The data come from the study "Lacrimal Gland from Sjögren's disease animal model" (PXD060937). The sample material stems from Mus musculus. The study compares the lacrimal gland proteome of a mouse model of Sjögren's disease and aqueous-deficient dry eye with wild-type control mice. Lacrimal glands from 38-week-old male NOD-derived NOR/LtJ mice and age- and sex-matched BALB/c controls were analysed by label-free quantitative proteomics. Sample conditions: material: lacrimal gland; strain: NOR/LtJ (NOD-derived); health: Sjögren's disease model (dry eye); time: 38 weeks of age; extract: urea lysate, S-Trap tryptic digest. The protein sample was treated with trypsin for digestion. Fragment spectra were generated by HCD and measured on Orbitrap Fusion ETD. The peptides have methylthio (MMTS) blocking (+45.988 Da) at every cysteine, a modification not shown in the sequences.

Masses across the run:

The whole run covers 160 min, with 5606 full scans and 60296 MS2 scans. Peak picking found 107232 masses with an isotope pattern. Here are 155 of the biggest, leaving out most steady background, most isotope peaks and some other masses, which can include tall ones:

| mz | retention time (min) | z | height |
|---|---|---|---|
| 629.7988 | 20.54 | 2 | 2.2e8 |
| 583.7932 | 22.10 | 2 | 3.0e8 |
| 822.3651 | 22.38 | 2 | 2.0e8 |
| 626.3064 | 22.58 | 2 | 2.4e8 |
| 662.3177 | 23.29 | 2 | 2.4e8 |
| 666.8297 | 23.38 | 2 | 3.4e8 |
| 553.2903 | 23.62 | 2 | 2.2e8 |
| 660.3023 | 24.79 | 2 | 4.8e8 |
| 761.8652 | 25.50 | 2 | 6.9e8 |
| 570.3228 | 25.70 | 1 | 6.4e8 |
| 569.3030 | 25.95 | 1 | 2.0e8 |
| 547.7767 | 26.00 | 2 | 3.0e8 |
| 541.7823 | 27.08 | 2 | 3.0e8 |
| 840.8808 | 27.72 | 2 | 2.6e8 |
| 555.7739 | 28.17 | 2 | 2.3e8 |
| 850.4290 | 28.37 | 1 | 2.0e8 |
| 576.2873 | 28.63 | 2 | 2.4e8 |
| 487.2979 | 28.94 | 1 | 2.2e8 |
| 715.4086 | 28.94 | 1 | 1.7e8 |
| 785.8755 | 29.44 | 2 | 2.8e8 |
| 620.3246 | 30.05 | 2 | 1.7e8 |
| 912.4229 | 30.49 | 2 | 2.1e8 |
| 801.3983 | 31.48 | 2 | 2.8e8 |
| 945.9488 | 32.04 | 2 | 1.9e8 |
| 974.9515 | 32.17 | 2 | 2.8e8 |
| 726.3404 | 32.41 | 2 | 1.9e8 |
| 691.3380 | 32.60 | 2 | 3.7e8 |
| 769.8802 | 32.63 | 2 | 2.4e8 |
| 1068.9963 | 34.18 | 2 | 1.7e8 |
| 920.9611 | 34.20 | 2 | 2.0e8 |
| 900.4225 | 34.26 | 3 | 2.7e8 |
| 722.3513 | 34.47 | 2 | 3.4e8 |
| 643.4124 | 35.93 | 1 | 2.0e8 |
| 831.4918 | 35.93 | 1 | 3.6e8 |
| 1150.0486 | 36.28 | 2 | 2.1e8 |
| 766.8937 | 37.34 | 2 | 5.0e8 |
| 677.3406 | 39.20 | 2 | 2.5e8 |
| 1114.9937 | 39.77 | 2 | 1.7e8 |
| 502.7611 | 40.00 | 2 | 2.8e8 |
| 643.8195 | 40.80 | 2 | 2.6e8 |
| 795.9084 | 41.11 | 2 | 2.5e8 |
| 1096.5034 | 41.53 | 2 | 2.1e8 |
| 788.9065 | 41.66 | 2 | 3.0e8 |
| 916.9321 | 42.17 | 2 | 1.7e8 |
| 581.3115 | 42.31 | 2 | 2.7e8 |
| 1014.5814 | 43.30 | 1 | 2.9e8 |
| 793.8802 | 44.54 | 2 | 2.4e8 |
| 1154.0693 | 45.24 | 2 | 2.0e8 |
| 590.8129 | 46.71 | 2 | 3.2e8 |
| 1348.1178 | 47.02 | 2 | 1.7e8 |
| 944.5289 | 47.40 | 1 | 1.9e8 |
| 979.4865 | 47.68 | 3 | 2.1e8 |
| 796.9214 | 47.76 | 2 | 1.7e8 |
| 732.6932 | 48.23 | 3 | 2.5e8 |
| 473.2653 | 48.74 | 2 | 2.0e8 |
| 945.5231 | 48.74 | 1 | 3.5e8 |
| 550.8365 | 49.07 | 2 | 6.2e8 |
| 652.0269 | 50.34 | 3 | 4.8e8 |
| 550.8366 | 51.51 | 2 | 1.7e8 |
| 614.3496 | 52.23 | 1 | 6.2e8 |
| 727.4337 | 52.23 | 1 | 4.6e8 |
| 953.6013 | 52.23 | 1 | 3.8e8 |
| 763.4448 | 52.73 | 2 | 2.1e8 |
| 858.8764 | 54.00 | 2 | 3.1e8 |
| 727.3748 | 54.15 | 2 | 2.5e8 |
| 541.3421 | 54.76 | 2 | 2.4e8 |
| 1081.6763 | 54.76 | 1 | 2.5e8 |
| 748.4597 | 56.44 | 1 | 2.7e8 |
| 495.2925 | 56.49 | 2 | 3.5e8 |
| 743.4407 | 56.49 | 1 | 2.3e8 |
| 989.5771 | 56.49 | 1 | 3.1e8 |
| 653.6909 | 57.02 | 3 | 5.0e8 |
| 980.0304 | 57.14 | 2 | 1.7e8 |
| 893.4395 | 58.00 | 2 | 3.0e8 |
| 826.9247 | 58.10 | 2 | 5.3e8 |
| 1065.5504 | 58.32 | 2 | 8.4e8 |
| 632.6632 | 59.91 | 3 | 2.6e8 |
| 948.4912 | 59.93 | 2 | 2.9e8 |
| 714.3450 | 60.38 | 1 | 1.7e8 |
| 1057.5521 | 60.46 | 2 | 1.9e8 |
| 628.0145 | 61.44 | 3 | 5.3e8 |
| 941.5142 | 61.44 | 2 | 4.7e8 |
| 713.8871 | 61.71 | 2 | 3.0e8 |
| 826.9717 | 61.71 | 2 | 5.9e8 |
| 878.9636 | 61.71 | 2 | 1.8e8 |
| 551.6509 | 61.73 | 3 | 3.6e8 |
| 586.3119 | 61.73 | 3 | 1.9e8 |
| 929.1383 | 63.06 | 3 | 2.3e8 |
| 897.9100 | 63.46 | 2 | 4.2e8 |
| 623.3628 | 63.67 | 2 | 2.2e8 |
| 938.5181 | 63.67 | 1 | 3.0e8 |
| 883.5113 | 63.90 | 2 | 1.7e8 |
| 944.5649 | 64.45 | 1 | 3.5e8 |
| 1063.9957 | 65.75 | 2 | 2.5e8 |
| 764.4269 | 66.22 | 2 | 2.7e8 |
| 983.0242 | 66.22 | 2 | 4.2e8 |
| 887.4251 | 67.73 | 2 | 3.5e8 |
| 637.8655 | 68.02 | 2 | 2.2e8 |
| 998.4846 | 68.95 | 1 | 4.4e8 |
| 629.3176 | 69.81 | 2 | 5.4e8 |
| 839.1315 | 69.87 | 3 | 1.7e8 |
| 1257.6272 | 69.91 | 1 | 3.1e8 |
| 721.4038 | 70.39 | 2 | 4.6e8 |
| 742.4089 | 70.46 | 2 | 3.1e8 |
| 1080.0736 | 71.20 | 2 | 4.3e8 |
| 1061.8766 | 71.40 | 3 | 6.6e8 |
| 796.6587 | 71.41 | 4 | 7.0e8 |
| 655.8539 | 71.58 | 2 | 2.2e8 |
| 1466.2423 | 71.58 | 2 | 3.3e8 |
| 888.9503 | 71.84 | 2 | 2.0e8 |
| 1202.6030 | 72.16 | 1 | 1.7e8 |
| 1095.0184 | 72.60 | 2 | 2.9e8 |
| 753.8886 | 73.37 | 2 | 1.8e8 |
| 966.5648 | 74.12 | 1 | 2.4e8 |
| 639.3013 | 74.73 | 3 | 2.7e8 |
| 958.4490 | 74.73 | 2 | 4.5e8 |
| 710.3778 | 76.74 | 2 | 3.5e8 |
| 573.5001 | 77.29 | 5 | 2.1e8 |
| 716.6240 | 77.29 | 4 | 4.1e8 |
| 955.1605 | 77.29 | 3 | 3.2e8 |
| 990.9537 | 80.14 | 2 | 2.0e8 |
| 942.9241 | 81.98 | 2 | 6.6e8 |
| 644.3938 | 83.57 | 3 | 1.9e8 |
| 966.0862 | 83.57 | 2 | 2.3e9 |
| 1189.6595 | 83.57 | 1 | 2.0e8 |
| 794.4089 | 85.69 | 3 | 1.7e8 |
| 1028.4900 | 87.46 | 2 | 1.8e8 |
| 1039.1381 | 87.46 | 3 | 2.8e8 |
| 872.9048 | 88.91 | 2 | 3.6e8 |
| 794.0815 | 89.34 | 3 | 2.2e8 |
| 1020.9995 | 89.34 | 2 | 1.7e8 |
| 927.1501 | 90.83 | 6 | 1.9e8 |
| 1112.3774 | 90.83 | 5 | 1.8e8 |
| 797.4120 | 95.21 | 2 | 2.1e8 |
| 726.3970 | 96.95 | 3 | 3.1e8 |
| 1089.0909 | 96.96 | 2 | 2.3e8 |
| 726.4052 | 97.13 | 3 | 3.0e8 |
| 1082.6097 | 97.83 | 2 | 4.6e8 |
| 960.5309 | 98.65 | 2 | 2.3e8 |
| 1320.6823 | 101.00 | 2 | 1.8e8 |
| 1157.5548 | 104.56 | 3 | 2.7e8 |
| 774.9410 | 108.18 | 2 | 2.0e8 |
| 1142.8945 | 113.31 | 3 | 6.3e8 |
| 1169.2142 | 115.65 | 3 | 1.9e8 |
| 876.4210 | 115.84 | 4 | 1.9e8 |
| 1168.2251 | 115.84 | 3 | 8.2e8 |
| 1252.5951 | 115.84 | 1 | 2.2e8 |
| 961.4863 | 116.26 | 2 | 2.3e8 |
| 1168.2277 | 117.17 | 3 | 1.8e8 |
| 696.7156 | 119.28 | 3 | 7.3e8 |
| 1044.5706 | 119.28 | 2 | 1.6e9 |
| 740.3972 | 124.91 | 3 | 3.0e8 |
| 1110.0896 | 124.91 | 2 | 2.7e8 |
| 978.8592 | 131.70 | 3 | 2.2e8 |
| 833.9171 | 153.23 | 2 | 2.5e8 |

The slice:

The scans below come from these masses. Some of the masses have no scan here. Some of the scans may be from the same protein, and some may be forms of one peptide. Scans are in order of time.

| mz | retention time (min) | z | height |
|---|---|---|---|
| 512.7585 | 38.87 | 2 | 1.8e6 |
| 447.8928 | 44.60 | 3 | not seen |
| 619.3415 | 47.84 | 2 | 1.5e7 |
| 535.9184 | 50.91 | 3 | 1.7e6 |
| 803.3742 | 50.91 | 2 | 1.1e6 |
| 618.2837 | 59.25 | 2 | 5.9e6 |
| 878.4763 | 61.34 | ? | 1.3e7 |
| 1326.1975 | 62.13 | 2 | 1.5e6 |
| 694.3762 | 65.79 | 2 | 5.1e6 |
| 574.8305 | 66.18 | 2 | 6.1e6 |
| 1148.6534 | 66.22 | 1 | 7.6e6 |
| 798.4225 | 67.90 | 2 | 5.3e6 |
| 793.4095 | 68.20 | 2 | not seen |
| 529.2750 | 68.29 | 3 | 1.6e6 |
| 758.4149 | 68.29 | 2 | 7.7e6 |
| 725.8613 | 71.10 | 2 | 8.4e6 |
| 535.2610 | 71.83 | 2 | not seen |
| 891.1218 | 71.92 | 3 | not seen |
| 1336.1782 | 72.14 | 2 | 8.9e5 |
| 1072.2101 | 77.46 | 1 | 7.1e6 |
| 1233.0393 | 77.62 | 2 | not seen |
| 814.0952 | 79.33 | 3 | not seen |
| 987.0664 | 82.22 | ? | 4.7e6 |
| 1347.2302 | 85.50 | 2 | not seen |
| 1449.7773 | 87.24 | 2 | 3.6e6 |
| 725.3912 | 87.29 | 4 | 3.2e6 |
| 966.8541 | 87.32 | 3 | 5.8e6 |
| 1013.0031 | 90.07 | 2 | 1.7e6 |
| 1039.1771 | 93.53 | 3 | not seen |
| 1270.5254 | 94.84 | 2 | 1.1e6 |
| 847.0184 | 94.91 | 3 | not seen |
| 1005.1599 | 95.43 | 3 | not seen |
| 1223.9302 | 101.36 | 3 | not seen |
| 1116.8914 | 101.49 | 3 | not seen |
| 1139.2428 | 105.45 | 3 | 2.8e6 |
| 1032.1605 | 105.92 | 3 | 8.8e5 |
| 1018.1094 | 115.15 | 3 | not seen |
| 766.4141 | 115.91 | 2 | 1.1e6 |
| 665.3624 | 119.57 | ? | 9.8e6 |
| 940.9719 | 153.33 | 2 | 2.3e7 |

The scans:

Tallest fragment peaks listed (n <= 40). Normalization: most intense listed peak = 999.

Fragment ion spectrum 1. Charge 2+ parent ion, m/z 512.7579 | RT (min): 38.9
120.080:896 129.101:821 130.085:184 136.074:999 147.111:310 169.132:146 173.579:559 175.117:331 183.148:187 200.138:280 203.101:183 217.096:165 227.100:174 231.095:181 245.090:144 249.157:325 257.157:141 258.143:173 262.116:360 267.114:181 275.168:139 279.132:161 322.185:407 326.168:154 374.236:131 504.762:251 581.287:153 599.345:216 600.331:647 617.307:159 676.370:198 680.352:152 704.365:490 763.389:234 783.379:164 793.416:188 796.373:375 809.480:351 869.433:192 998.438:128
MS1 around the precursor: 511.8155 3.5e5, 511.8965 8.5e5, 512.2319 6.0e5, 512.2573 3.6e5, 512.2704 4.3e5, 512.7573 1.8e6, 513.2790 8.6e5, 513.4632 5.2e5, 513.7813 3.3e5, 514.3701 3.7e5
Peptide candidates:
  FNYPEVQK, 99%
Peaks accounted for: F immonium at 120.080 | y1-18 at 129.101 | y1-17 at 130.085 | Y immonium at 136.074 | y1 at 147.111 | b2-17 at 245.090 | y2-18 at 257.157 | y2-17 at 258.143 | b2 at 262.116 | y2 at 275.168 | internal-PEV at 326.168 | y3 at 374.236 | y5 at 600.331 | y6 at 763.389

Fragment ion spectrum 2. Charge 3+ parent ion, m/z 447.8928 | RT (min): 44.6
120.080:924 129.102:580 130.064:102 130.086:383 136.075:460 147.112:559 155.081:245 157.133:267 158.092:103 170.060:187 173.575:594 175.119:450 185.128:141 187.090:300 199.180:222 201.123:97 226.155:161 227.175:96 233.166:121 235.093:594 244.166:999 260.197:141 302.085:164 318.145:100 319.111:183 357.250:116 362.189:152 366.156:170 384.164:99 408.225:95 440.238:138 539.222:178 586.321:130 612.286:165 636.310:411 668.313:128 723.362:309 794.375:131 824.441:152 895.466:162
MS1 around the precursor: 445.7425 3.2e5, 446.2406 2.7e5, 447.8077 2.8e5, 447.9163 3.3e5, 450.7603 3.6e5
Peptide candidates:
  CLALATHDNPLK, 99%
Peaks accounted for: y1-18 at 129.102 | y1-17 at 130.086 | y1 at 147.112 | a2 at 235.093 | y2 at 260.197 | y3 at 357.250 | y5 at 586.321 | y8 at 895.466

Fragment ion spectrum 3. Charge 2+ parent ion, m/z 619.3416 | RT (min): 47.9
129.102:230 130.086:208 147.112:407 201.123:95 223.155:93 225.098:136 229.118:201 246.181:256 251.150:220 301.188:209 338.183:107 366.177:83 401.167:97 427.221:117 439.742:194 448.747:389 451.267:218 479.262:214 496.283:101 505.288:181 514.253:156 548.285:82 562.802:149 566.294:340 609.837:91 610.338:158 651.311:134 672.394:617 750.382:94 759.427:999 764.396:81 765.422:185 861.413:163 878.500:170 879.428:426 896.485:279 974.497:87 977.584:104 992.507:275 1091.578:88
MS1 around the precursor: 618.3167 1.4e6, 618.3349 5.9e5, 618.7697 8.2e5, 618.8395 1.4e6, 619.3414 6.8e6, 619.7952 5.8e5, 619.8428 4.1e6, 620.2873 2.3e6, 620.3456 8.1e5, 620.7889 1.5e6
Peptide candidates:
  IDLHSPSEIVK, 99%
Peaks accounted for: y1-18 at 129.102 | y1-17 at 130.086 | y1 at 147.112 | a2 at 201.123 | internal-LH-28 at 223.155 | internal-HS at 225.098 | b2 at 229.118 | y2 at 246.181 | internal-LH at 251.150 | internal-LHS at 338.183 | internal-DLH at 366.177 | internal-SPSE at 401.167 | internal-PSEI at 427.221 | y8-18^2 at 439.742 | y8^2 at 448.747 | a4 at 451.267 | b4 at 479.262 | y9-18^2 at 496.283 | y9^2 at 505.288 | b5-18 at 548.285 | y10^2 at 562.802 | b5 at 566.294 | precursor-18^2 at 610.338 | y6 at 672.394 | b7 at 750.382 | y7 at 759.427 | b8-18 at 861.413 | b8 at 879.428 | y8 at 896.485 | b9-18 at 974.497 | b9 at 992.507 | b10 at 1091.578

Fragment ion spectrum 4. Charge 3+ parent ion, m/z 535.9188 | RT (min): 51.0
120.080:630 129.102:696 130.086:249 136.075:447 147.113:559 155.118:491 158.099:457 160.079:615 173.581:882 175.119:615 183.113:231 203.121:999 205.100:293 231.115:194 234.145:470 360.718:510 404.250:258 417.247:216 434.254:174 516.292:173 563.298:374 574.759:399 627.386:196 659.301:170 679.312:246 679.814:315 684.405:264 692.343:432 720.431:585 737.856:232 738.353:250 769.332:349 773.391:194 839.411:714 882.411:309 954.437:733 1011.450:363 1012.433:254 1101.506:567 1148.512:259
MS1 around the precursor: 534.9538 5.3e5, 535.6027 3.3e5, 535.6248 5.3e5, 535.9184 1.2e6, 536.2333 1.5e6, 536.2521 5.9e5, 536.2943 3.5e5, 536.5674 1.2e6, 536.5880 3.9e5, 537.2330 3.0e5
Peptide candidates:
  MVQVHELSCEGISK, 99%
Peaks accounted for: y1-18 at 129.102 | y1-17 at 130.086 | y1 at 147.113 | a2 at 203.121 | b2 at 231.115 | y2 at 234.145 | y4 at 404.250 | y10^2 at 574.759 | y12-18^2 at 679.312 | y12-17^2 at 679.814 | y13^2 at 737.856 | y13^2 M+1 at 738.353 | y7 at 769.332 | y8 at 882.411 | y9 at 1011.450 | y10 at 1148.512

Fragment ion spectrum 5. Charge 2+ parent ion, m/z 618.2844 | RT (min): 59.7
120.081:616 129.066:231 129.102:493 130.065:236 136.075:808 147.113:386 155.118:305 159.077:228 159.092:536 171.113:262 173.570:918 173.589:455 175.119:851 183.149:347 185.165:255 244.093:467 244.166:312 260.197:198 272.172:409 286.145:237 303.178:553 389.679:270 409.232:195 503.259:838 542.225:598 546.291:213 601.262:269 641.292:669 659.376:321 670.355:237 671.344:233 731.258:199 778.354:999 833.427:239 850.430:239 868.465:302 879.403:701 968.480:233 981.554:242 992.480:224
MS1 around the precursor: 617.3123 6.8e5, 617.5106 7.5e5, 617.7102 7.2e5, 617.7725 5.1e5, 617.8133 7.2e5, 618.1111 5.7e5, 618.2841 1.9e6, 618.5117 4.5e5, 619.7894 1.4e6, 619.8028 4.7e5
Peptide candidates:
  GADLTHVFCAR, 99%
Peaks accounted for: F immonium at 120.081 | b2 at 129.066 | y1 at 175.119 | b3 at 244.093 | y6^2 at 389.679 | y4 at 542.225 | y5 at 641.292 | y6 at 778.354 | y7 at 879.403 | y8 at 992.480

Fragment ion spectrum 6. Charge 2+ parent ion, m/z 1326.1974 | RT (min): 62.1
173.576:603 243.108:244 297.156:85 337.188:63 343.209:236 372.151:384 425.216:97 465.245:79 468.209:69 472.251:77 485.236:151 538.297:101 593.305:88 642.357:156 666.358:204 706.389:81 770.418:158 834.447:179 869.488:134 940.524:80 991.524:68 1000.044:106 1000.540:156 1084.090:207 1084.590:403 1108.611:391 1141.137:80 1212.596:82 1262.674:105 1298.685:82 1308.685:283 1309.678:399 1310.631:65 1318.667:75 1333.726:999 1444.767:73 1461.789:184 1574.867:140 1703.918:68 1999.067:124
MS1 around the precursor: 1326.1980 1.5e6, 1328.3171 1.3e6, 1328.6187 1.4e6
Peptide candidates:
  NQELPAPAQQLQPQPAAVQGLEPAR, 99%
Peaks accounted for: b2 at 243.108 | internal-PAQ at 297.156 | internal-PAPA at 337.188 | y3 at 343.209 | b3 at 372.151 | internal-PAQQ at 425.216 | internal-PAPAQ at 465.245 | b4-17 at 468.209 | y4 at 472.251 | b4 at 485.236 | internal-PAQQL at 538.297 | internal-PAPAQQ at 593.305 | y6 at 642.357 | internal-PAQQLQ at 666.358 | y7 at 770.418 | y8 at 869.488 | y9 at 940.524 | y19-17^2 at 991.524 | y19^2 at 1000.044 | y19^2 M+1 at 1000.540 | y21^2 at 1084.090 | y21^2 M+1 at 1084.590 | y11 at 1108.611 | b12 at 1318.667 | y13 at 1333.726 | y14-17 at 1444.767 | y14 at 1461.789 | y15 at 1574.867 | y19 at 1999.067

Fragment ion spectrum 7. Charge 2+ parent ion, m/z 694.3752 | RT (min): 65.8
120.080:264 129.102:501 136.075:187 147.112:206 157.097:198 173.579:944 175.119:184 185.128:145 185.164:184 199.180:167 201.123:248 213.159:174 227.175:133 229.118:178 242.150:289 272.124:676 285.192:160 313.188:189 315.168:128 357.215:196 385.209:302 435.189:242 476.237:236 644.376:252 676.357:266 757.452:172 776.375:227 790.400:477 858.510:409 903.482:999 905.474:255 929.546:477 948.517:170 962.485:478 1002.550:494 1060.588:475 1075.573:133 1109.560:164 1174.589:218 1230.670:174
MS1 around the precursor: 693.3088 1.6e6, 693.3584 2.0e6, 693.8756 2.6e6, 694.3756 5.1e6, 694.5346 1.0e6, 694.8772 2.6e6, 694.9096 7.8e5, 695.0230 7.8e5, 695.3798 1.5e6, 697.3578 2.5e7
Peptide candidates:
  IAGAIGPCVSLNVK, 90%
Peaks accounted for: y1-18 at 129.102 | y1 at 147.112 | b2 at 185.128 | b3 at 242.150 | a4 at 285.192 | b4 at 313.188 | y7-18 at 790.400 | y8 at 905.474 | y9 at 962.485 | y10 at 1075.573
Likely co-fragmented peptide: GVDLVLNSLAEEK (2+, m/z 693.88): b2 at 157.097 | b3 at 272.124 | b4 at 385.209 | y4 at 476.237 | y6 at 676.357 | y8 at 903.482 | y9 at 1002.550

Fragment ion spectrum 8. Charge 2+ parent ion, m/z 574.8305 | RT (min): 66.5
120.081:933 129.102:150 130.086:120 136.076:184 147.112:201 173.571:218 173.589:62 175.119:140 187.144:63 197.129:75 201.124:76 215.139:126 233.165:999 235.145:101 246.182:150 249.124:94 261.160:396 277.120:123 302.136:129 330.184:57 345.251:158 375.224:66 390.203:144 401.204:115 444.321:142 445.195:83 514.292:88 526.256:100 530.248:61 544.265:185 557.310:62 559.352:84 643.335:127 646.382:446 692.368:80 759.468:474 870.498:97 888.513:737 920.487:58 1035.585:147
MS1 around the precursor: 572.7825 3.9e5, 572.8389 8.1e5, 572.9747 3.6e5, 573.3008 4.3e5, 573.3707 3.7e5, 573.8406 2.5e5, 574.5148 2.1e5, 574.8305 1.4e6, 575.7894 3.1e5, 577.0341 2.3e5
Peptide candidates:
  LFEISDVVVK, 99%
Peaks accounted for: F immonium at 120.081 | y1-18 at 129.102 | y1-17 at 130.086 | y1 at 147.112 | internal-IS at 201.124 | a2 at 233.165 | y2 at 246.182 | internal-FE-28 at 249.124 | b2 at 261.160 | internal-FE at 277.120 | internal-SDV at 302.136 | y3 at 345.251 | b3 at 390.203 | internal-SDVV at 401.204 | y4 at 444.321 | internal-EISD at 445.195 | y5 at 559.352 | y6 at 646.382 | y7 at 759.468 | y8-18 at 870.498 | y8 at 888.513 | y9 at 1035.585

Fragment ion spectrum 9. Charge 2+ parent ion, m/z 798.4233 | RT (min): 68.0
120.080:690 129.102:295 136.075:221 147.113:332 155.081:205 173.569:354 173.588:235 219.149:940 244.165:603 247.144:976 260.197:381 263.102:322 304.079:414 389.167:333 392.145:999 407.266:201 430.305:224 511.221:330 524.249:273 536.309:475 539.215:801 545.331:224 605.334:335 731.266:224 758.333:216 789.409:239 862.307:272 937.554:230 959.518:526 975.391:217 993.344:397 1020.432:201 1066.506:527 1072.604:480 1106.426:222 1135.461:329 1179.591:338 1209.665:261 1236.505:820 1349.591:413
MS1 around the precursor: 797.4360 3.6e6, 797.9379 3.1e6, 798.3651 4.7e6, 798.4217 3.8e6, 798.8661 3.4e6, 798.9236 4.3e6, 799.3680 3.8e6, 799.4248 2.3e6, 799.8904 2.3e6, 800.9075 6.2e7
Peptide candidates:
  DTVAHIQEELATLR, 60%
Peaks accounted for: b5 at 524.249 | y10^2 at 605.334 | y8 at 959.518 | y9 at 1072.604 | y10 at 1209.665
Likely co-fragmented peptide: VFITDDFHDMMPK (2+, m/z 798.36): y1 at 147.113 | y2 at 244.165 | b2 at 247.144 | y6 at 758.333 | y8 at 1020.432 | y9 at 1135.461 | y10 at 1236.505 | y11 at 1349.591

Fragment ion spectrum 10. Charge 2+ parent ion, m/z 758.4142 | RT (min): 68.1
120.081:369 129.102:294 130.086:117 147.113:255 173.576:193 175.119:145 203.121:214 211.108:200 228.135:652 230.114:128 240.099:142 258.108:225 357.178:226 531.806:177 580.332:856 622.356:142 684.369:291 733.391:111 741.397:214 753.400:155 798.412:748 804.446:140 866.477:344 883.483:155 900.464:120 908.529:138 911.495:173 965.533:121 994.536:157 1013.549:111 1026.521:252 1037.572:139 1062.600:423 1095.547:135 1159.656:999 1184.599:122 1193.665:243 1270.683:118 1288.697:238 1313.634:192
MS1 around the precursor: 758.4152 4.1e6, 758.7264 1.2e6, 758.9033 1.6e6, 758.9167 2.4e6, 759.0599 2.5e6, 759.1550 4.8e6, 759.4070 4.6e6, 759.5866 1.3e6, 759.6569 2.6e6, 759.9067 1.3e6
Peptide candidates:
  VQEPPVTNIMFLK, 99%
Peaks accounted for: F immonium at 120.081 | y1-18 at 129.102 | y1-17 at 130.086 | y1 at 147.113 | b2-17 at 211.108 | b2 at 228.135 | internal-QE-28 at 230.114 | internal-QE-18 at 240.099 | internal-QE at 258.108 | b3 at 357.178 | y9^2 at 531.806 | y10^2 at 580.332 | internal-PPVTNI at 622.356 | b7-18 at 733.391 | y7 at 866.477 | y9 at 1062.600 | y10 at 1159.656 | y11-18 at 1270.683 | y11 at 1288.697

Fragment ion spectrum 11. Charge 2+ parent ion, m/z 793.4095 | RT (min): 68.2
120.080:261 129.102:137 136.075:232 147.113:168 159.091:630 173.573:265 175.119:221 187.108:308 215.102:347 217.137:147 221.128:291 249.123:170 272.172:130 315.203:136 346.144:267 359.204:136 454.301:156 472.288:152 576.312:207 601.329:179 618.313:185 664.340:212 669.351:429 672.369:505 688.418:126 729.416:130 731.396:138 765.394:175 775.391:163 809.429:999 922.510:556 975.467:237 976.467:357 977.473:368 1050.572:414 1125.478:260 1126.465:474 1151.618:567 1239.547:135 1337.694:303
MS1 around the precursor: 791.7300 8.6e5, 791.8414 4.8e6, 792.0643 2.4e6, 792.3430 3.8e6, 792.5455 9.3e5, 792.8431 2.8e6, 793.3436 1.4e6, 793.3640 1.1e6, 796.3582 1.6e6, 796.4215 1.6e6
Peptide candidates:
  TFWTQLHAELSPR, 99%
Peaks accounted for: F immonium at 120.080 | W immonium at 159.091 | y1 at 175.119 | a2 at 221.128 | b2 at 249.123 | y2 at 272.172 | y3 at 359.204 | y4 at 472.288 | y10^2 at 576.312 | y5 at 601.329 | y11^2 at 669.351 | y6 at 672.369 | y7 at 809.429 | y8 at 922.510 | y9 at 1050.572 | y10 at 1151.618 | y11 at 1337.694

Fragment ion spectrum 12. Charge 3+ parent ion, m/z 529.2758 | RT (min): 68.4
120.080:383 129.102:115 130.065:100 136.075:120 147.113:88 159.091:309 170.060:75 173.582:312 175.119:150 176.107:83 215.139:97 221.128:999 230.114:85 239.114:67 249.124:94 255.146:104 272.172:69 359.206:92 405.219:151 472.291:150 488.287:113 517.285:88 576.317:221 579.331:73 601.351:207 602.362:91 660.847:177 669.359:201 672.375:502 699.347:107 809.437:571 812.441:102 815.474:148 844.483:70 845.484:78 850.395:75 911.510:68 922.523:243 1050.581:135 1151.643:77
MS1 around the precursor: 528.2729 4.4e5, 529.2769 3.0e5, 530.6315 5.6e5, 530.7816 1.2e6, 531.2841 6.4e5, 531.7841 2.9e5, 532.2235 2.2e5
The same neutral mass as scan 11, at another charge and at about the same time. Shared peaks include scan 11's y4, y6, y7, y8, y9, y10, y10^2 and y11^2.
Peptide candidates:
  TFWTQLHAELSPR, 99%
Peaks accounted for: F immonium at 120.080 | W immonium at 159.091 | y1 at 175.119 | a2 at 221.128 | internal-TQ at 230.114 | b2 at 249.124 | y2-17 at 255.146 | y2 at 272.172 | y3 at 359.206 | y7^2 at 405.219 | y4 at 472.291 | y9-17^2 at 517.285 | y10^2 at 576.317 | y11-17^2 at 660.847 | y11^2 at 669.359 | y6 at 672.375 | y7 at 809.437 | y8 at 922.523 | y9 at 1050.581 | y10 at 1151.643

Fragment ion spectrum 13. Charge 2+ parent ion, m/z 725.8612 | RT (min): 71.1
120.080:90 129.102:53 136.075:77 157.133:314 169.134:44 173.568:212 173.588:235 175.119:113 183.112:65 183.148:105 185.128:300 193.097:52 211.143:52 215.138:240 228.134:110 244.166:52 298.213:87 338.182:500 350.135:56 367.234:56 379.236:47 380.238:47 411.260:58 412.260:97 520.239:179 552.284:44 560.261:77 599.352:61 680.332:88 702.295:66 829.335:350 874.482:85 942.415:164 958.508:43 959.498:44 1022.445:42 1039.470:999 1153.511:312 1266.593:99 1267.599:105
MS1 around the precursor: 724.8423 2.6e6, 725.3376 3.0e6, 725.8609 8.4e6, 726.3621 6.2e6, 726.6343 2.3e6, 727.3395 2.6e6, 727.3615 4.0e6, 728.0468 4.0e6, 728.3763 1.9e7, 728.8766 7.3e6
Peptide candidates:
  AILNPLCQVDYR, 99%
Peaks accounted for: Y immonium at 136.075 | a2 at 157.133 | y1 at 175.119 | internal-PL-28 at 183.148 | b2 at 185.128 | internal-PL at 211.143 | internal-LN at 228.134 | b3 at 298.213 | y2 at 338.182 | b4 at 412.260 | y8^2 at 520.239 | y4 at 552.284 | y5 at 680.332 | internal-PLCQVD at 702.295 | y6 at 829.335 | y7 at 942.415 | y8-17 at 1022.445 | y8 at 1039.470 | y9 at 1153.511 | y10 at 1266.593 | y10 M+1 at 1267.599

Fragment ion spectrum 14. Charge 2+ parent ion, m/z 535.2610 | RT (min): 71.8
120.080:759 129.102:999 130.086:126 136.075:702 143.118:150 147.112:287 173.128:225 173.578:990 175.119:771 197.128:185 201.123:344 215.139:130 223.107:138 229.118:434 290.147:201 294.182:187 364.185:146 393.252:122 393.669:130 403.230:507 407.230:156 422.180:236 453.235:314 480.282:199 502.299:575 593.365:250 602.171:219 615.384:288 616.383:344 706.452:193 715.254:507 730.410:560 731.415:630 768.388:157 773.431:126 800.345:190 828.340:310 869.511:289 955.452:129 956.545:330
Peptide candidates:
  GITCFLVDR, 70%
  KLLMNSSCK, 10%
More than one sequence is compatible with the scan.
Peaks accounted for under the best match: F immonium at 120.080 | a2 at 143.118 | y1 at 175.119 | y2 at 290.147 | y4 at 502.299

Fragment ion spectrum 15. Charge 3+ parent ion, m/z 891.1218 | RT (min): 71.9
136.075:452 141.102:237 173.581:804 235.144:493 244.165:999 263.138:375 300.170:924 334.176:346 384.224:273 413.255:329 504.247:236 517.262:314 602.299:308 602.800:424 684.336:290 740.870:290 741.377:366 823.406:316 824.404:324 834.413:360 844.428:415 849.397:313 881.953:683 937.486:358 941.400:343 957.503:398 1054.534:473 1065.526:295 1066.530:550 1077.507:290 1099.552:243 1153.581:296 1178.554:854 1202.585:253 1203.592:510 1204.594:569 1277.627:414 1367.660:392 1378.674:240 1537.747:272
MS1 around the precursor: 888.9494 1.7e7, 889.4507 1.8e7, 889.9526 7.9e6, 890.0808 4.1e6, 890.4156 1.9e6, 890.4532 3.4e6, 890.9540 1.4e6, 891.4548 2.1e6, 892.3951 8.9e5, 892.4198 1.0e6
Peptide candidates:
  YVAVMPPHIGDQPLTGAYTVTLDGR, 60%
Peaks accounted for: Y immonium at 136.075 | a2 at 235.144 | b2 at 263.138 | b3 at 334.176 | y16-18^2 at 823.406 | y18^2 at 957.503 | y20^2 at 1054.534 | y11 at 1153.581

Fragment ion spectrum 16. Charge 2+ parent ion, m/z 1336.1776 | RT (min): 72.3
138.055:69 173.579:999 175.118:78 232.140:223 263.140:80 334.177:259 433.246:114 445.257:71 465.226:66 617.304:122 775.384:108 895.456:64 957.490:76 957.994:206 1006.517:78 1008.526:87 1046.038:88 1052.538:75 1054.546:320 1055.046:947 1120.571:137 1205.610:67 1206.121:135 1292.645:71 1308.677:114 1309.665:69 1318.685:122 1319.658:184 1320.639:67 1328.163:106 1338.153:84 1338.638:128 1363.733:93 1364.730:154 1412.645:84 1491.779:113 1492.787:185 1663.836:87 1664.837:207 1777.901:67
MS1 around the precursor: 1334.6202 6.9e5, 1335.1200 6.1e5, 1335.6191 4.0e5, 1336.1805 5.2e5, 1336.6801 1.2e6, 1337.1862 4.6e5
Peptide candidates:
  YVAVMPPHIGDQPLTGAYTVTLDGR, 99%
Peaks accounted for: y1 at 175.118 | y2 at 232.140 | b2 at 263.140 | b3 at 334.177 | b4 at 433.246 | internal-PPHI at 445.257 | internal-PPHIGD at 617.304 | b8 at 895.456 | y18^2 at 957.490 | b19^2 at 1006.517 | b9 at 1008.526 | y20-17^2 at 1046.038 | y10 at 1052.538 | y20^2 at 1054.546 | y13 at 1363.733 | y13 M+1 at 1364.730 | y14 at 1491.779 | y14 M+1 at 1492.787 | y16 at 1663.836

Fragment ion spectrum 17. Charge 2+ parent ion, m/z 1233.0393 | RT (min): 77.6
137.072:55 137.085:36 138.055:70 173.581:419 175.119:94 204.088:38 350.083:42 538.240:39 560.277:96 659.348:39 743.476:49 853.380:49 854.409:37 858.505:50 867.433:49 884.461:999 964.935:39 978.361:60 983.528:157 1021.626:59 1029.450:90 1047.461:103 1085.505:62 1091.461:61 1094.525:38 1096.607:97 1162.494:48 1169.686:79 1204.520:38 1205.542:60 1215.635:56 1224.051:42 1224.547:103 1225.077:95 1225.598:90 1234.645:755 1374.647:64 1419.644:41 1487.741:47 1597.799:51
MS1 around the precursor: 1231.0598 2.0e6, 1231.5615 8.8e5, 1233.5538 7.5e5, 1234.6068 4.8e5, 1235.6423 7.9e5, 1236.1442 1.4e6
Peptide candidates:
  CEAFGWHTIIVDGHSVEELCK, 90%
Peaks accounted for: b3 at 350.083 | y4 at 538.240 | y7 at 853.380 | y15-18^2 at 854.409 | b8 at 978.361 | y9-18 at 1029.450 | y9 at 1047.461 | b19^2 at 1085.505 | b9 at 1091.461 | y10 at 1162.494 | b10 at 1204.520 | precursor-18^2 at 1224.051 | precursor-17^2 at 1224.547 | y12 at 1374.647 | y13 at 1487.741

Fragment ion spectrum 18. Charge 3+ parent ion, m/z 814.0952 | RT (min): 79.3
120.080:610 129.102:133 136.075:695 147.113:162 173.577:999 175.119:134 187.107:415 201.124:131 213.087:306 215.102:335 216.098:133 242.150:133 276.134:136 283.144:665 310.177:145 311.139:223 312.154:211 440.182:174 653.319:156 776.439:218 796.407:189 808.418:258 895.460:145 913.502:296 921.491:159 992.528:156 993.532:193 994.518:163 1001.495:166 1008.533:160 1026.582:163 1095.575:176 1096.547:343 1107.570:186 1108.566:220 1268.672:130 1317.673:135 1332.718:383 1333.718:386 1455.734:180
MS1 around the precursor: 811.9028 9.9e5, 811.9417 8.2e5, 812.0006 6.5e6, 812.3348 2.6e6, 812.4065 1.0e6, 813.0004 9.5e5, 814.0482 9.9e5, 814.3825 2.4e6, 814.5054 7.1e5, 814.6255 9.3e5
Peptide candidates:
  DVLQSVSEHIPATAALNEVGVYK, 90%
Peaks accounted for: y1-18 at 129.102 | Y immonium at 136.075 | y1 at 147.113 | a2 at 187.107 | b2 at 215.102 | y2 at 310.177 | y7 at 808.418 | y8 at 921.491 | y9 at 992.528 | y9 M+1 at 993.532 | b10 at 1108.566 | y13 at 1332.718 | y13 M+1 at 1333.718

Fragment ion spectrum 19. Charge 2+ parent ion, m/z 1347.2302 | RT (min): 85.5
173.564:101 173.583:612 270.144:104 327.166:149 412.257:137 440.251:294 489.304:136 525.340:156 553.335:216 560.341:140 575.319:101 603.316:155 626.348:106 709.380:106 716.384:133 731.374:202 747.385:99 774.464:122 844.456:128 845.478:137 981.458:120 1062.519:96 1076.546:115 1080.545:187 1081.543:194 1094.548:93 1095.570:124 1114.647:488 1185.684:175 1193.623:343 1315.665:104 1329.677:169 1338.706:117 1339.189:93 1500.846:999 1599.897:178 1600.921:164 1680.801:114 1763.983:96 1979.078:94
Peptide candidates:
  IPTAGIYGASYVPFAAPATATIATLQK, 90%
Peaks accounted for: internal-PTA at 270.144 | internal-PTAG at 327.166 | a5 at 412.257 | b5 at 440.251 | y4 at 489.304 | a6 at 525.340 | b6 at 553.335 | y5 at 560.341 | internal-PTAGIY at 603.316 | y7 at 774.464 | b9 at 844.456 | b11-18 at 1076.546 | b11 at 1094.548 | y11 at 1114.647 | y12 at 1185.684 | b12 at 1193.623 | precursor-17^2 at 1338.706 | y15 at 1500.846 | y16 at 1599.897

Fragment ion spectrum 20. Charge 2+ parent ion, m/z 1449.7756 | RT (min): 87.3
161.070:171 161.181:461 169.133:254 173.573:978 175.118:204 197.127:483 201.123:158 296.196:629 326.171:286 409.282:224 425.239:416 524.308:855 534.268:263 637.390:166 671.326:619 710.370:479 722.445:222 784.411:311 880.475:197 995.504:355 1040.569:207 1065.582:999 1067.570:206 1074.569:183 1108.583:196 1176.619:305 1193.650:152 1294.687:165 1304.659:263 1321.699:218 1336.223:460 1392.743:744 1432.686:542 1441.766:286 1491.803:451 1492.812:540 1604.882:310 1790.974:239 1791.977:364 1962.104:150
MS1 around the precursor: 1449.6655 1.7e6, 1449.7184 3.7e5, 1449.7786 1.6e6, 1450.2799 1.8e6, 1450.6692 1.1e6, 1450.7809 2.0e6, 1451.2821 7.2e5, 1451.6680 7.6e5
Peptide candidates:
  DIPVVIDADGLWLVAQQPALIHSYHK, 98%
Peaks accounted for: internal-PV-28 at 169.133 | internal-PV at 197.127 | a2 at 201.123 | internal-PVV at 296.196 | b3 at 326.171 | internal-IPVV at 409.282 | b4 at 425.239 | b5 at 524.308 | y4 at 534.268 | b6 at 637.390 | y5 at 671.326 | y6 at 784.411 | y7-17 at 880.475 | b10 at 995.504 | y9 at 1065.582 | b11 at 1108.583 | y10-17 at 1176.619 | y10 at 1193.650 | y11-17 at 1304.659 | y11 at 1321.699 | y12 at 1392.743 | y13 at 1491.803 | y13 M+1 at 1492.812 | y14 at 1604.882 | y15 at 1790.974 | y15 M+1 at 1791.977

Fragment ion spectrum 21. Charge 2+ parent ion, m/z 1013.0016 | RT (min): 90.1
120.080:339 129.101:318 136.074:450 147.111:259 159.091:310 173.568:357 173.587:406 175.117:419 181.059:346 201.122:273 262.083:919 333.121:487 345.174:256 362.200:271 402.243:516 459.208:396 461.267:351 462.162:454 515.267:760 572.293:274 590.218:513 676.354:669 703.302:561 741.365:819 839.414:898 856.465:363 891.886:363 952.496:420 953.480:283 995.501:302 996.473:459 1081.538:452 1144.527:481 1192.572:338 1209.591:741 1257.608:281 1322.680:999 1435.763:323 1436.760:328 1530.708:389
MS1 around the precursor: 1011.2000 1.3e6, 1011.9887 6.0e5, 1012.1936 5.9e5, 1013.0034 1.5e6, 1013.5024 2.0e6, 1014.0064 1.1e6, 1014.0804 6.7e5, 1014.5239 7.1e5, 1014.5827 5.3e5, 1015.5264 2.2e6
Peptide candidates:
  NM[Oxidation]AEQIIQEIYSQVQSK, 99%
Peaks accounted for: y1-18 at 129.101 | Y immonium at 136.074 | y1 at 147.111 | b2 at 262.083 | b3 at 333.121 | y3-17 at 345.174 | y3 at 362.200 | y4 at 461.267 | b4 at 462.162 | y5-17 at 572.293 | b5 at 590.218 | y6 at 676.354 | b6 at 703.302 | y7 at 839.414 | y8 at 952.496 | y9 at 1081.538 | y10-17 at 1192.572 | y10 at 1209.591 | y11 at 1322.680 | y12 at 1435.763 | y12 M+1 at 1436.760

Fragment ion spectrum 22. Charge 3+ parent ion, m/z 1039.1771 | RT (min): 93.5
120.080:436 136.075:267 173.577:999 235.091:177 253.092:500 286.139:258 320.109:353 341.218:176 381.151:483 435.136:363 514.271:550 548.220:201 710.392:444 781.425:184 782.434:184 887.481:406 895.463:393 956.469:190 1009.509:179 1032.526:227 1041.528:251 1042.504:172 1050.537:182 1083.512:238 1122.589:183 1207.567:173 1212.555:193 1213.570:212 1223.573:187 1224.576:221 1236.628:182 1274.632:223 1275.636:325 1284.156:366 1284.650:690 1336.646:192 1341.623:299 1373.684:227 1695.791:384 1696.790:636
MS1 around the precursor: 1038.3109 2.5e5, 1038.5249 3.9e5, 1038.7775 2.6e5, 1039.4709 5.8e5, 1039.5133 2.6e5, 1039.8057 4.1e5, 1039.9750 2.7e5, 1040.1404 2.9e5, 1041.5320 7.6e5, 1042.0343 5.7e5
Peptide candidates:
  ICGLDPSSTLGIYFEVVNQHNAPVPQGGR via the M+1 peak, 90%
Peaks accounted for: F immonium at 120.080 | Y immonium at 136.075 | a2 at 235.091 | internal-GLD at 286.139 | b3 at 320.109 | internal-CGLD at 435.136 | y5 at 514.271 | b5 at 548.220 | y7 at 710.392 | y8 at 781.425 | y8 M+1 at 782.434 | y9 at 895.463 | y17^2 at 956.469 | y10 at 1032.526 | y19^2 at 1041.528 | y12 at 1274.632 | y24-17^2 at 1275.636 | y24^2 at 1284.156 | y24^2 M+1 at 1284.650 | y13 at 1373.684

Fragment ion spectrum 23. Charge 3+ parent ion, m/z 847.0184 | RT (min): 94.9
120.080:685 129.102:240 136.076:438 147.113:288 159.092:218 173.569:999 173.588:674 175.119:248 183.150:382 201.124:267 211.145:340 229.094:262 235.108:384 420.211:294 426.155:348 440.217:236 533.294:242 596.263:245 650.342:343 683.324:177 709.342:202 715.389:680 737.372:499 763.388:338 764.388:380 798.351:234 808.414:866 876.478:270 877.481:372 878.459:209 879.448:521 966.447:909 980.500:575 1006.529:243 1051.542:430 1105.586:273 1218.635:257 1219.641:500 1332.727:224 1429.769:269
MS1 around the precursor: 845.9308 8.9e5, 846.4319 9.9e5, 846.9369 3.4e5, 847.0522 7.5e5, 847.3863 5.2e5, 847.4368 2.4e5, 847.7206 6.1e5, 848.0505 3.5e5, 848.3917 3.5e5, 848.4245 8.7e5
Peptide candidates:
  NNMWFDFGFDNNAPADMDYVR, 90%
Peaks accounted for: F immonium at 120.080 | Y immonium at 136.076 | W immonium at 159.092 | y1 at 175.119 | b2 at 229.094 | y5 at 683.324 | y6 at 798.351 | y8 at 966.447
Likely co-fragmented peptide: LCYVALDFEQEMATAASSSSLEK (3+, m/z 847.05): y1 at 147.113 | b3 at 426.155 | b5 at 596.263 | y6 at 650.342 | b6 at 709.342 | y7 at 737.372 | y8 at 808.414 | y9 at 879.448 | y10 at 980.500 | y11 at 1051.542

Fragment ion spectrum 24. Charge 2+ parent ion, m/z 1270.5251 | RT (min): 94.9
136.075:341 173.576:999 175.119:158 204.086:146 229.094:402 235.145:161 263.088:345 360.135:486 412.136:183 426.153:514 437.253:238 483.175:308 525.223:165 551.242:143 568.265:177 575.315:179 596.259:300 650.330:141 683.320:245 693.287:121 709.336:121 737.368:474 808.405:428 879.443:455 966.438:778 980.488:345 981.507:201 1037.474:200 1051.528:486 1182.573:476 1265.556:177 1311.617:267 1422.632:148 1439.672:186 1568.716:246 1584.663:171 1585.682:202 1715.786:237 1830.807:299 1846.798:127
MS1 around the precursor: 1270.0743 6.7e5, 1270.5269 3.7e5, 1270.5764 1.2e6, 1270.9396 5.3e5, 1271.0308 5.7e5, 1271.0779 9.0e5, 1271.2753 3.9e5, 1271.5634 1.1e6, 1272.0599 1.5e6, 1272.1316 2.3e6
Peptide candidates:
  NNMWFDFGFDNNAPADMDYVR via the M+1 peak, 99%
Peaks accounted for: Y immonium at 136.075 | y1 at 175.119 | b2 at 229.094 | b3 at 360.135 | y3 at 437.253 | y5 at 683.320 | b5 at 693.287 | y8 at 966.438 | y9 at 1037.474 | y11 at 1265.556 | y14 at 1584.663 | y16 at 1846.798

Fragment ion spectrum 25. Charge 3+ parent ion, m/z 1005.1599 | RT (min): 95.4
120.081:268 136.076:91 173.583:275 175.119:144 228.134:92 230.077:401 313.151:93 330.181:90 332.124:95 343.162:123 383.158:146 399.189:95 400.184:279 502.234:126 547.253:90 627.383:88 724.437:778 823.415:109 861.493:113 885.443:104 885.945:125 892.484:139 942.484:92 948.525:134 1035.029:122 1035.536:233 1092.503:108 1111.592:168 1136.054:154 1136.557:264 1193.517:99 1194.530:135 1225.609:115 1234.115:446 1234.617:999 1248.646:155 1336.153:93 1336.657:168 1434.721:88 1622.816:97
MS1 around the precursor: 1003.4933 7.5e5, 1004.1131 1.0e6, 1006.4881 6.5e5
Peptide candidates:
  DNLGFPVSDWLFSTWHYSHPPLLER, 99%
Peaks accounted for: F immonium at 120.081 | Y immonium at 136.076 | y1 at 175.119 | internal-NL at 228.134 | b2 at 230.077 | b3 at 343.162 | b4-17 at 383.158 | internal-PVSD at 399.189 | b4 at 400.184 | internal-SDWL at 502.234 | b5 at 547.253 | y5 at 627.383 | y6 at 724.437 | y7 at 861.493 | y14^2 at 885.443 | y14^2 M+1 at 885.945 | y8 at 948.525 | y16^2 at 1035.029 | y16^2 M+1 at 1035.536 | y9 at 1111.592 | y18^2 at 1136.054 | y18^2 M+1 at 1136.557 | y20-17^2 at 1225.609 | y20^2 at 1234.115 | y20^2 M+1 at 1234.617 | y10 at 1248.646 | y22^2 at 1336.153 | y22^2 M+1 at 1336.657 | y11 at 1434.721 | y13 at 1622.816

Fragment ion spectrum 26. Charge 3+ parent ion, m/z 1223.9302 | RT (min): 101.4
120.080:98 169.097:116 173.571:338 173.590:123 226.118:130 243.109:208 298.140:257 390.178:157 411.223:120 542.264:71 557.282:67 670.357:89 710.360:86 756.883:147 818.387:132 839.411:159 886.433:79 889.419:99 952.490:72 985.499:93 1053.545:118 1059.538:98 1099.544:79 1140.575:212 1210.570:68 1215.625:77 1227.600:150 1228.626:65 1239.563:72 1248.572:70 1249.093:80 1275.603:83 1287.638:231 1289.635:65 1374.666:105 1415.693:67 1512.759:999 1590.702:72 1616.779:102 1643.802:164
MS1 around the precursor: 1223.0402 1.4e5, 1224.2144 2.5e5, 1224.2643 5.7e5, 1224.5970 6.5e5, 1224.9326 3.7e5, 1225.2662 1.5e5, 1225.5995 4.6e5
Peptide candidates:
  NQFPPAYAGISEVNQPAELMPQFSTIEYMIQR, 99%
Peaks accounted for: F immonium at 120.080 | internal-PA at 169.097 | internal-QP at 226.118 | b2 at 243.109 | internal-PAE at 298.140 | b3 at 390.178 | internal-PAEL at 411.223 | internal-PAELM at 542.264 | y5 at 710.360 | y12^2 at 756.883 | b7 at 818.387 | y6 at 839.411 | b8 at 889.419 | y7 at 952.490 | y8 at 1053.545 | b10 at 1059.538 | y9 at 1140.575 | b12 at 1275.603 | y10 at 1287.638 | b13 at 1374.666 | y11 at 1415.693 | y12 at 1512.759 | b15 at 1616.779 | y13 at 1643.802

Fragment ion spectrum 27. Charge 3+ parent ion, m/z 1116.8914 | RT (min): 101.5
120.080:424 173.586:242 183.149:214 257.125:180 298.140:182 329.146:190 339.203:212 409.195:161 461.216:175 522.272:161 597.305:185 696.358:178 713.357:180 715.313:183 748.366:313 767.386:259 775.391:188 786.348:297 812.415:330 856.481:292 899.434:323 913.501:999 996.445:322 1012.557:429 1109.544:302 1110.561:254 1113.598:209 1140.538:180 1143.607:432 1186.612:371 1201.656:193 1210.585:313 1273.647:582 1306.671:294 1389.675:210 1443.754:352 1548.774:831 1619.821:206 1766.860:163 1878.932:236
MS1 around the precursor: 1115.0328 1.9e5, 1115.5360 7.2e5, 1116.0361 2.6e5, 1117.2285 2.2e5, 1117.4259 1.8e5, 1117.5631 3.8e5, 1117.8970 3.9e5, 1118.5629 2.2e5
Peptide candidates:
  SSQPEALVSLTNNAVAFAPLQTLTDEEIMMK, 90%
Peaks accounted for: F immonium at 120.080 | internal-PEA at 298.140 | internal-PLQ at 339.203 | y3 at 409.195 | y4 at 522.272 | b7 at 713.357 | b8 at 812.415 | b9 at 899.434 | y8 at 996.445 | b10 at 1012.557 | y20-18^2 at 1109.544 | b11 at 1113.598 | y10 at 1210.585 | y13 at 1548.774 | y14 at 1619.821 | y15 at 1766.860

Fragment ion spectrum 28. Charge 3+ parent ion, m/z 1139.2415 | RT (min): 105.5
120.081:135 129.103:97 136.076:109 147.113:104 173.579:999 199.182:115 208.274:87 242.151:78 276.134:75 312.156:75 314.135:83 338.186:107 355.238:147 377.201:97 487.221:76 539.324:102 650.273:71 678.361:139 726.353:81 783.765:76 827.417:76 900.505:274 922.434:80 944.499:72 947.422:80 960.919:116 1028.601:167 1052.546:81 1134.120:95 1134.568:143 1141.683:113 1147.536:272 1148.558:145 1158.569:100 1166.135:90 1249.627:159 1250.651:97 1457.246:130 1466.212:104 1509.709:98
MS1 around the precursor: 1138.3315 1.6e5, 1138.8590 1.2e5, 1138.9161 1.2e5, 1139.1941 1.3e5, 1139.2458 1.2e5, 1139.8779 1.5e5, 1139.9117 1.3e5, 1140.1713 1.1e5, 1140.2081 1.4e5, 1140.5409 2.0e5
Peptide candidates:
  ILQMEEEYIHQLCEDIIQLKPDVVITEK, 90%
Peaks accounted for: y1-18 at 129.103 | Y immonium at 136.076 | y1 at 147.113 | a2 at 199.182 | internal-PDV at 312.156 | b3 at 355.238 | y3 at 377.201 | b6-18 at 726.353 | y8 at 900.505 | b15^2 at 960.919 | y9 at 1028.601 | y10 at 1141.683

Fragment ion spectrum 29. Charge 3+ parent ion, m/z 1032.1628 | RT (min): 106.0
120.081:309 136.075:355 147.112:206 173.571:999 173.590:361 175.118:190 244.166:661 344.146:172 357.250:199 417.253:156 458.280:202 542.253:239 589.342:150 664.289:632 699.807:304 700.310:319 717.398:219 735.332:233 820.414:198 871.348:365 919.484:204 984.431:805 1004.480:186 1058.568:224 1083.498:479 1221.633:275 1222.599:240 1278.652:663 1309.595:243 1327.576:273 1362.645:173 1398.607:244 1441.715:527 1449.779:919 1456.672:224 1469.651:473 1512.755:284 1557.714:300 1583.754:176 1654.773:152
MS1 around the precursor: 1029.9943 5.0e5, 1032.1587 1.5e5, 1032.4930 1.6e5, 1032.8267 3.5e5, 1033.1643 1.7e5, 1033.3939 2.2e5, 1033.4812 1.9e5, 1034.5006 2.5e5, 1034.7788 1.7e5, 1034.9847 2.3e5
Peptide candidates:
  ADVIHACDIVEDAAIAYGYNNIQMTLPK, 99%
Peaks accounted for: Y immonium at 136.075 | y1 at 147.112 | y2 at 244.166 | internal-VED at 344.146 | y3 at 357.250 | b10^2 at 542.253 | y5 at 589.342 | b12^2 at 664.289 | b13^2 at 699.807 | b13^2 M+1 at 700.310 | y6 at 717.398 | b14^2 at 735.332 | b8 at 871.348 | b9 at 984.431 | y9 at 1058.568 | b10 at 1083.498 | y10 at 1221.633 | y11 at 1278.652 | b12 at 1327.576 | b13 at 1398.607 | y12 at 1441.715 | b14 at 1469.651 | y13 at 1512.755

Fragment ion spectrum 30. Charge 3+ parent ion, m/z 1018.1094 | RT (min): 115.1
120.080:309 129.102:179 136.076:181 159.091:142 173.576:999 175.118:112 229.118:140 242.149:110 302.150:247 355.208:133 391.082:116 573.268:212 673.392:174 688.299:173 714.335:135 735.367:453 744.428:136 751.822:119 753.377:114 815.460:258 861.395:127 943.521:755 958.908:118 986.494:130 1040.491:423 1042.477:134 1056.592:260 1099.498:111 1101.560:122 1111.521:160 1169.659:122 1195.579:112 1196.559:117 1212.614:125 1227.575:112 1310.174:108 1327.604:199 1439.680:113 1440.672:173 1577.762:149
Peptide candidates:
  QVEVDCQQCMLEILDTAGTEQFTAMR via the M+1 peak, 60%
Peaks accounted for: F immonium at 120.080 | y1 at 175.118 | y6-18 at 735.367 | y6 at 753.377 | y9 at 1040.491 | y10 at 1111.521 | y12 at 1327.604 | y13 at 1440.672

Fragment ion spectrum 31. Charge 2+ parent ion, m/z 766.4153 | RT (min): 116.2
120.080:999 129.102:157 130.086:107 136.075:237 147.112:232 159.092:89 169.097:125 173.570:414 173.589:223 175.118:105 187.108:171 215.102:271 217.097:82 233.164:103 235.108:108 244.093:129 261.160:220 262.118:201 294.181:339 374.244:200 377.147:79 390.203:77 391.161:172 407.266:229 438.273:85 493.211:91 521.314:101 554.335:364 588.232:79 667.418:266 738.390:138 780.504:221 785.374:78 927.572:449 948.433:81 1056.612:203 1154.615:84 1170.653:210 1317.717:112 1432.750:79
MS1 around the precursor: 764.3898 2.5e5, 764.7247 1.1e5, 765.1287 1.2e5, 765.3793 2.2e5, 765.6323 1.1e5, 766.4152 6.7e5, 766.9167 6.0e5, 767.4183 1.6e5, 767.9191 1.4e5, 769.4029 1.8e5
Peptide candidates:
  VDFNEFLLFLFK, 99%
Peaks accounted for: F immonium at 120.080 | y1-18 at 129.102 | y1-17 at 130.086 | y1 at 147.112 | a2 at 187.108 | b2 at 215.102 | internal-FL-28 at 233.164 | internal-NE at 244.093 | internal-FL at 261.160 | internal-FN at 262.118 | y2 at 294.181 | internal-FLL at 374.244 | internal-DFN at 377.147 | internal-EFL at 390.203 | internal-FNE at 391.161 | y3 at 407.266 | internal-FLLF at 521.314 | y4 at 554.335 | b5-17 at 588.232 | y5 at 667.418 | y6 at 780.504 | y7 at 927.572 | y8 at 1056.612 | y9 at 1170.653 | y10 at 1317.717 | y11 at 1432.750

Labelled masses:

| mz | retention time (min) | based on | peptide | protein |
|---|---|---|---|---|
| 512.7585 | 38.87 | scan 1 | FNYPEVQK | Gal3st2 |
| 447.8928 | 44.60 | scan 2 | CLALATHDNPLK | Atp2a2 |
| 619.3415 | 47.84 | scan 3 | IDLHSPSEIVK | Rps20 |
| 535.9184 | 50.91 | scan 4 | MVQVHELSCEGISK | Sec23b |
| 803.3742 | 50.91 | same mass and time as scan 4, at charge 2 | MVQVHELSCEGISK | Sec23b |
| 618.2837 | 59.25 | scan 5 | GADLTHVFCAR | Naxd |
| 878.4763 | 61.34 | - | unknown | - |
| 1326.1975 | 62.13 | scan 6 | NQELPAPAQQLQPQPAAVQGLEPAR | Tmem165 |
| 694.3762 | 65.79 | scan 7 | IAGAIGPCVSLNVK | Sec23b |
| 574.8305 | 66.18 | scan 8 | LFEISDVVVK | Farsb |
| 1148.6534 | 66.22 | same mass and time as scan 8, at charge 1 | LFEISDVVVK | Farsb |
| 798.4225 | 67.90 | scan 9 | DTVAHIQEELATLR (uncertain) | Sun2, if the peptide is right |
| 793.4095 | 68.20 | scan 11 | TFWTQLHAELSPR | Gal3st2 |
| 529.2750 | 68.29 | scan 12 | TFWTQLHAELSPR | Gal3st2 |
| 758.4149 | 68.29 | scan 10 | VQEPPVTNIMFLK | Gal3st2 |
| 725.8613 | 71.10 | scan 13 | AILNPLCQVDYR | Sec23b |
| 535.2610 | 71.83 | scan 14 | GITCFLVDR (uncertain) | Acadsb, if the peptide is right |
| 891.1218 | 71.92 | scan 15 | YVAVMPPHIGDQPLTGAYTVTLDGR (uncertain) | Blvrb, if the peptide is right |
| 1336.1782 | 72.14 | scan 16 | YVAVMPPHIGDQPLTGAYTVTLDGR | Blvrb |
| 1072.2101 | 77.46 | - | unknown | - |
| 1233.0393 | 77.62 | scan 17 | CEAFGWHTIIVDGHSVEELCK | Tkt |
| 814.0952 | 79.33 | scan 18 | DVLQSVSEHIPATAALNEVGVYK | Rint1 |
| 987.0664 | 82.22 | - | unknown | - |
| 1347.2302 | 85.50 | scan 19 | IPTAGIYGASYVPFAAPATATIATLQK | Rbm47 |
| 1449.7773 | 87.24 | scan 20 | DIPVVIDADGLWLVAQQPALIHSYHK | Naxd |
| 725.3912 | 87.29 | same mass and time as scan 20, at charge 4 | DIPVVIDADGLWLVAQQPALIHSYHK | Naxd |
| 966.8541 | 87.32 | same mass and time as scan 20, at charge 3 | DIPVVIDADGLWLVAQQPALIHSYHK | Naxd |
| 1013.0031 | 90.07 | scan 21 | NM[Oxidation]AEQIIQEIYSQVQSK | Tkt |
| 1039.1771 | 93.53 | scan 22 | ICGLDPSSTLGIYFEVVNQHNAPVPQGGR via the M+1 peak | Sec23b |
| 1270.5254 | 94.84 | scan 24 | NNMWFDFGFDNNAPADMDYVR via the M+1 peak | Gal3st2 |
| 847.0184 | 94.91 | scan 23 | NNMWFDFGFDNNAPADMDYVR | Gal3st2 |
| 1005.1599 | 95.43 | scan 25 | DNLGFPVSDWLFSTWHYSHPPLLER | Zmpste24 |
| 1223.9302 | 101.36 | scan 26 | NQFPPAYAGISEVNQPAELMPQFSTIEYMIQR | Sec23b |
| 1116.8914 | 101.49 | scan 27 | SSQPEALVSLTNNAVAFAPLQTLTDEEIMMK | Acadsb |
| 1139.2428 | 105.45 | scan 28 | ILQMEEEYIHQLCEDIIQLKPDVVITEK | Cct3 |
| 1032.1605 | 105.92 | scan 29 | ADVIHACDIVEDAAIAYGYNNIQMTLPK | Farsb |
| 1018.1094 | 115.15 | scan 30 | QVEVDCQQCMLEILDTAGTEQFTAMR via the M+1 peak (uncertain) | Rap1a, if the peptide is right |
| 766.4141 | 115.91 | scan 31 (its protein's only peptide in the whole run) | VDFNEFLLFLFK | Tchh (rests on one peptide) |
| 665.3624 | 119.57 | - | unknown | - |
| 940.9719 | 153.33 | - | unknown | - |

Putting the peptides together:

- Scans 1, 10, 11, 12, 23 and 24: 4 peptides of Galactose-3-O-sulfotransferase 2 (Gal3st2, Q6XQH0). These scans cover residues 39-51, 118-125, 188-208 and 286-298 of its 394 residues.
- Scans 4, 7, 13, 22 and 26: 5 peptides of Protein transport protein Sec23B (Sec23b, Q9D662). These scans cover residues 68-79, 92-123, 172-185, 418-431 and 450-478 of its 767 residues.
- Scans 5 and 20: 2 peptides of ATP-dependent (S)-NAD(P)H-hydrate dehydratase (Naxd, Q9CZ42). These scans cover residues 96-106 and 171-196 of its 343 residues.
- Scans 8 and 29: 2 peptides of Phenylalanine--tRNA ligase beta subunit (Farsb, Q9WUA2). These scans cover residues 356-383 and 474-483 of its 589 residues.
- Scans 17 and 21: 2 peptides of Transketolase (Tkt, P40142). These scans cover residues 206-226 and 265-281 of its 623 residues.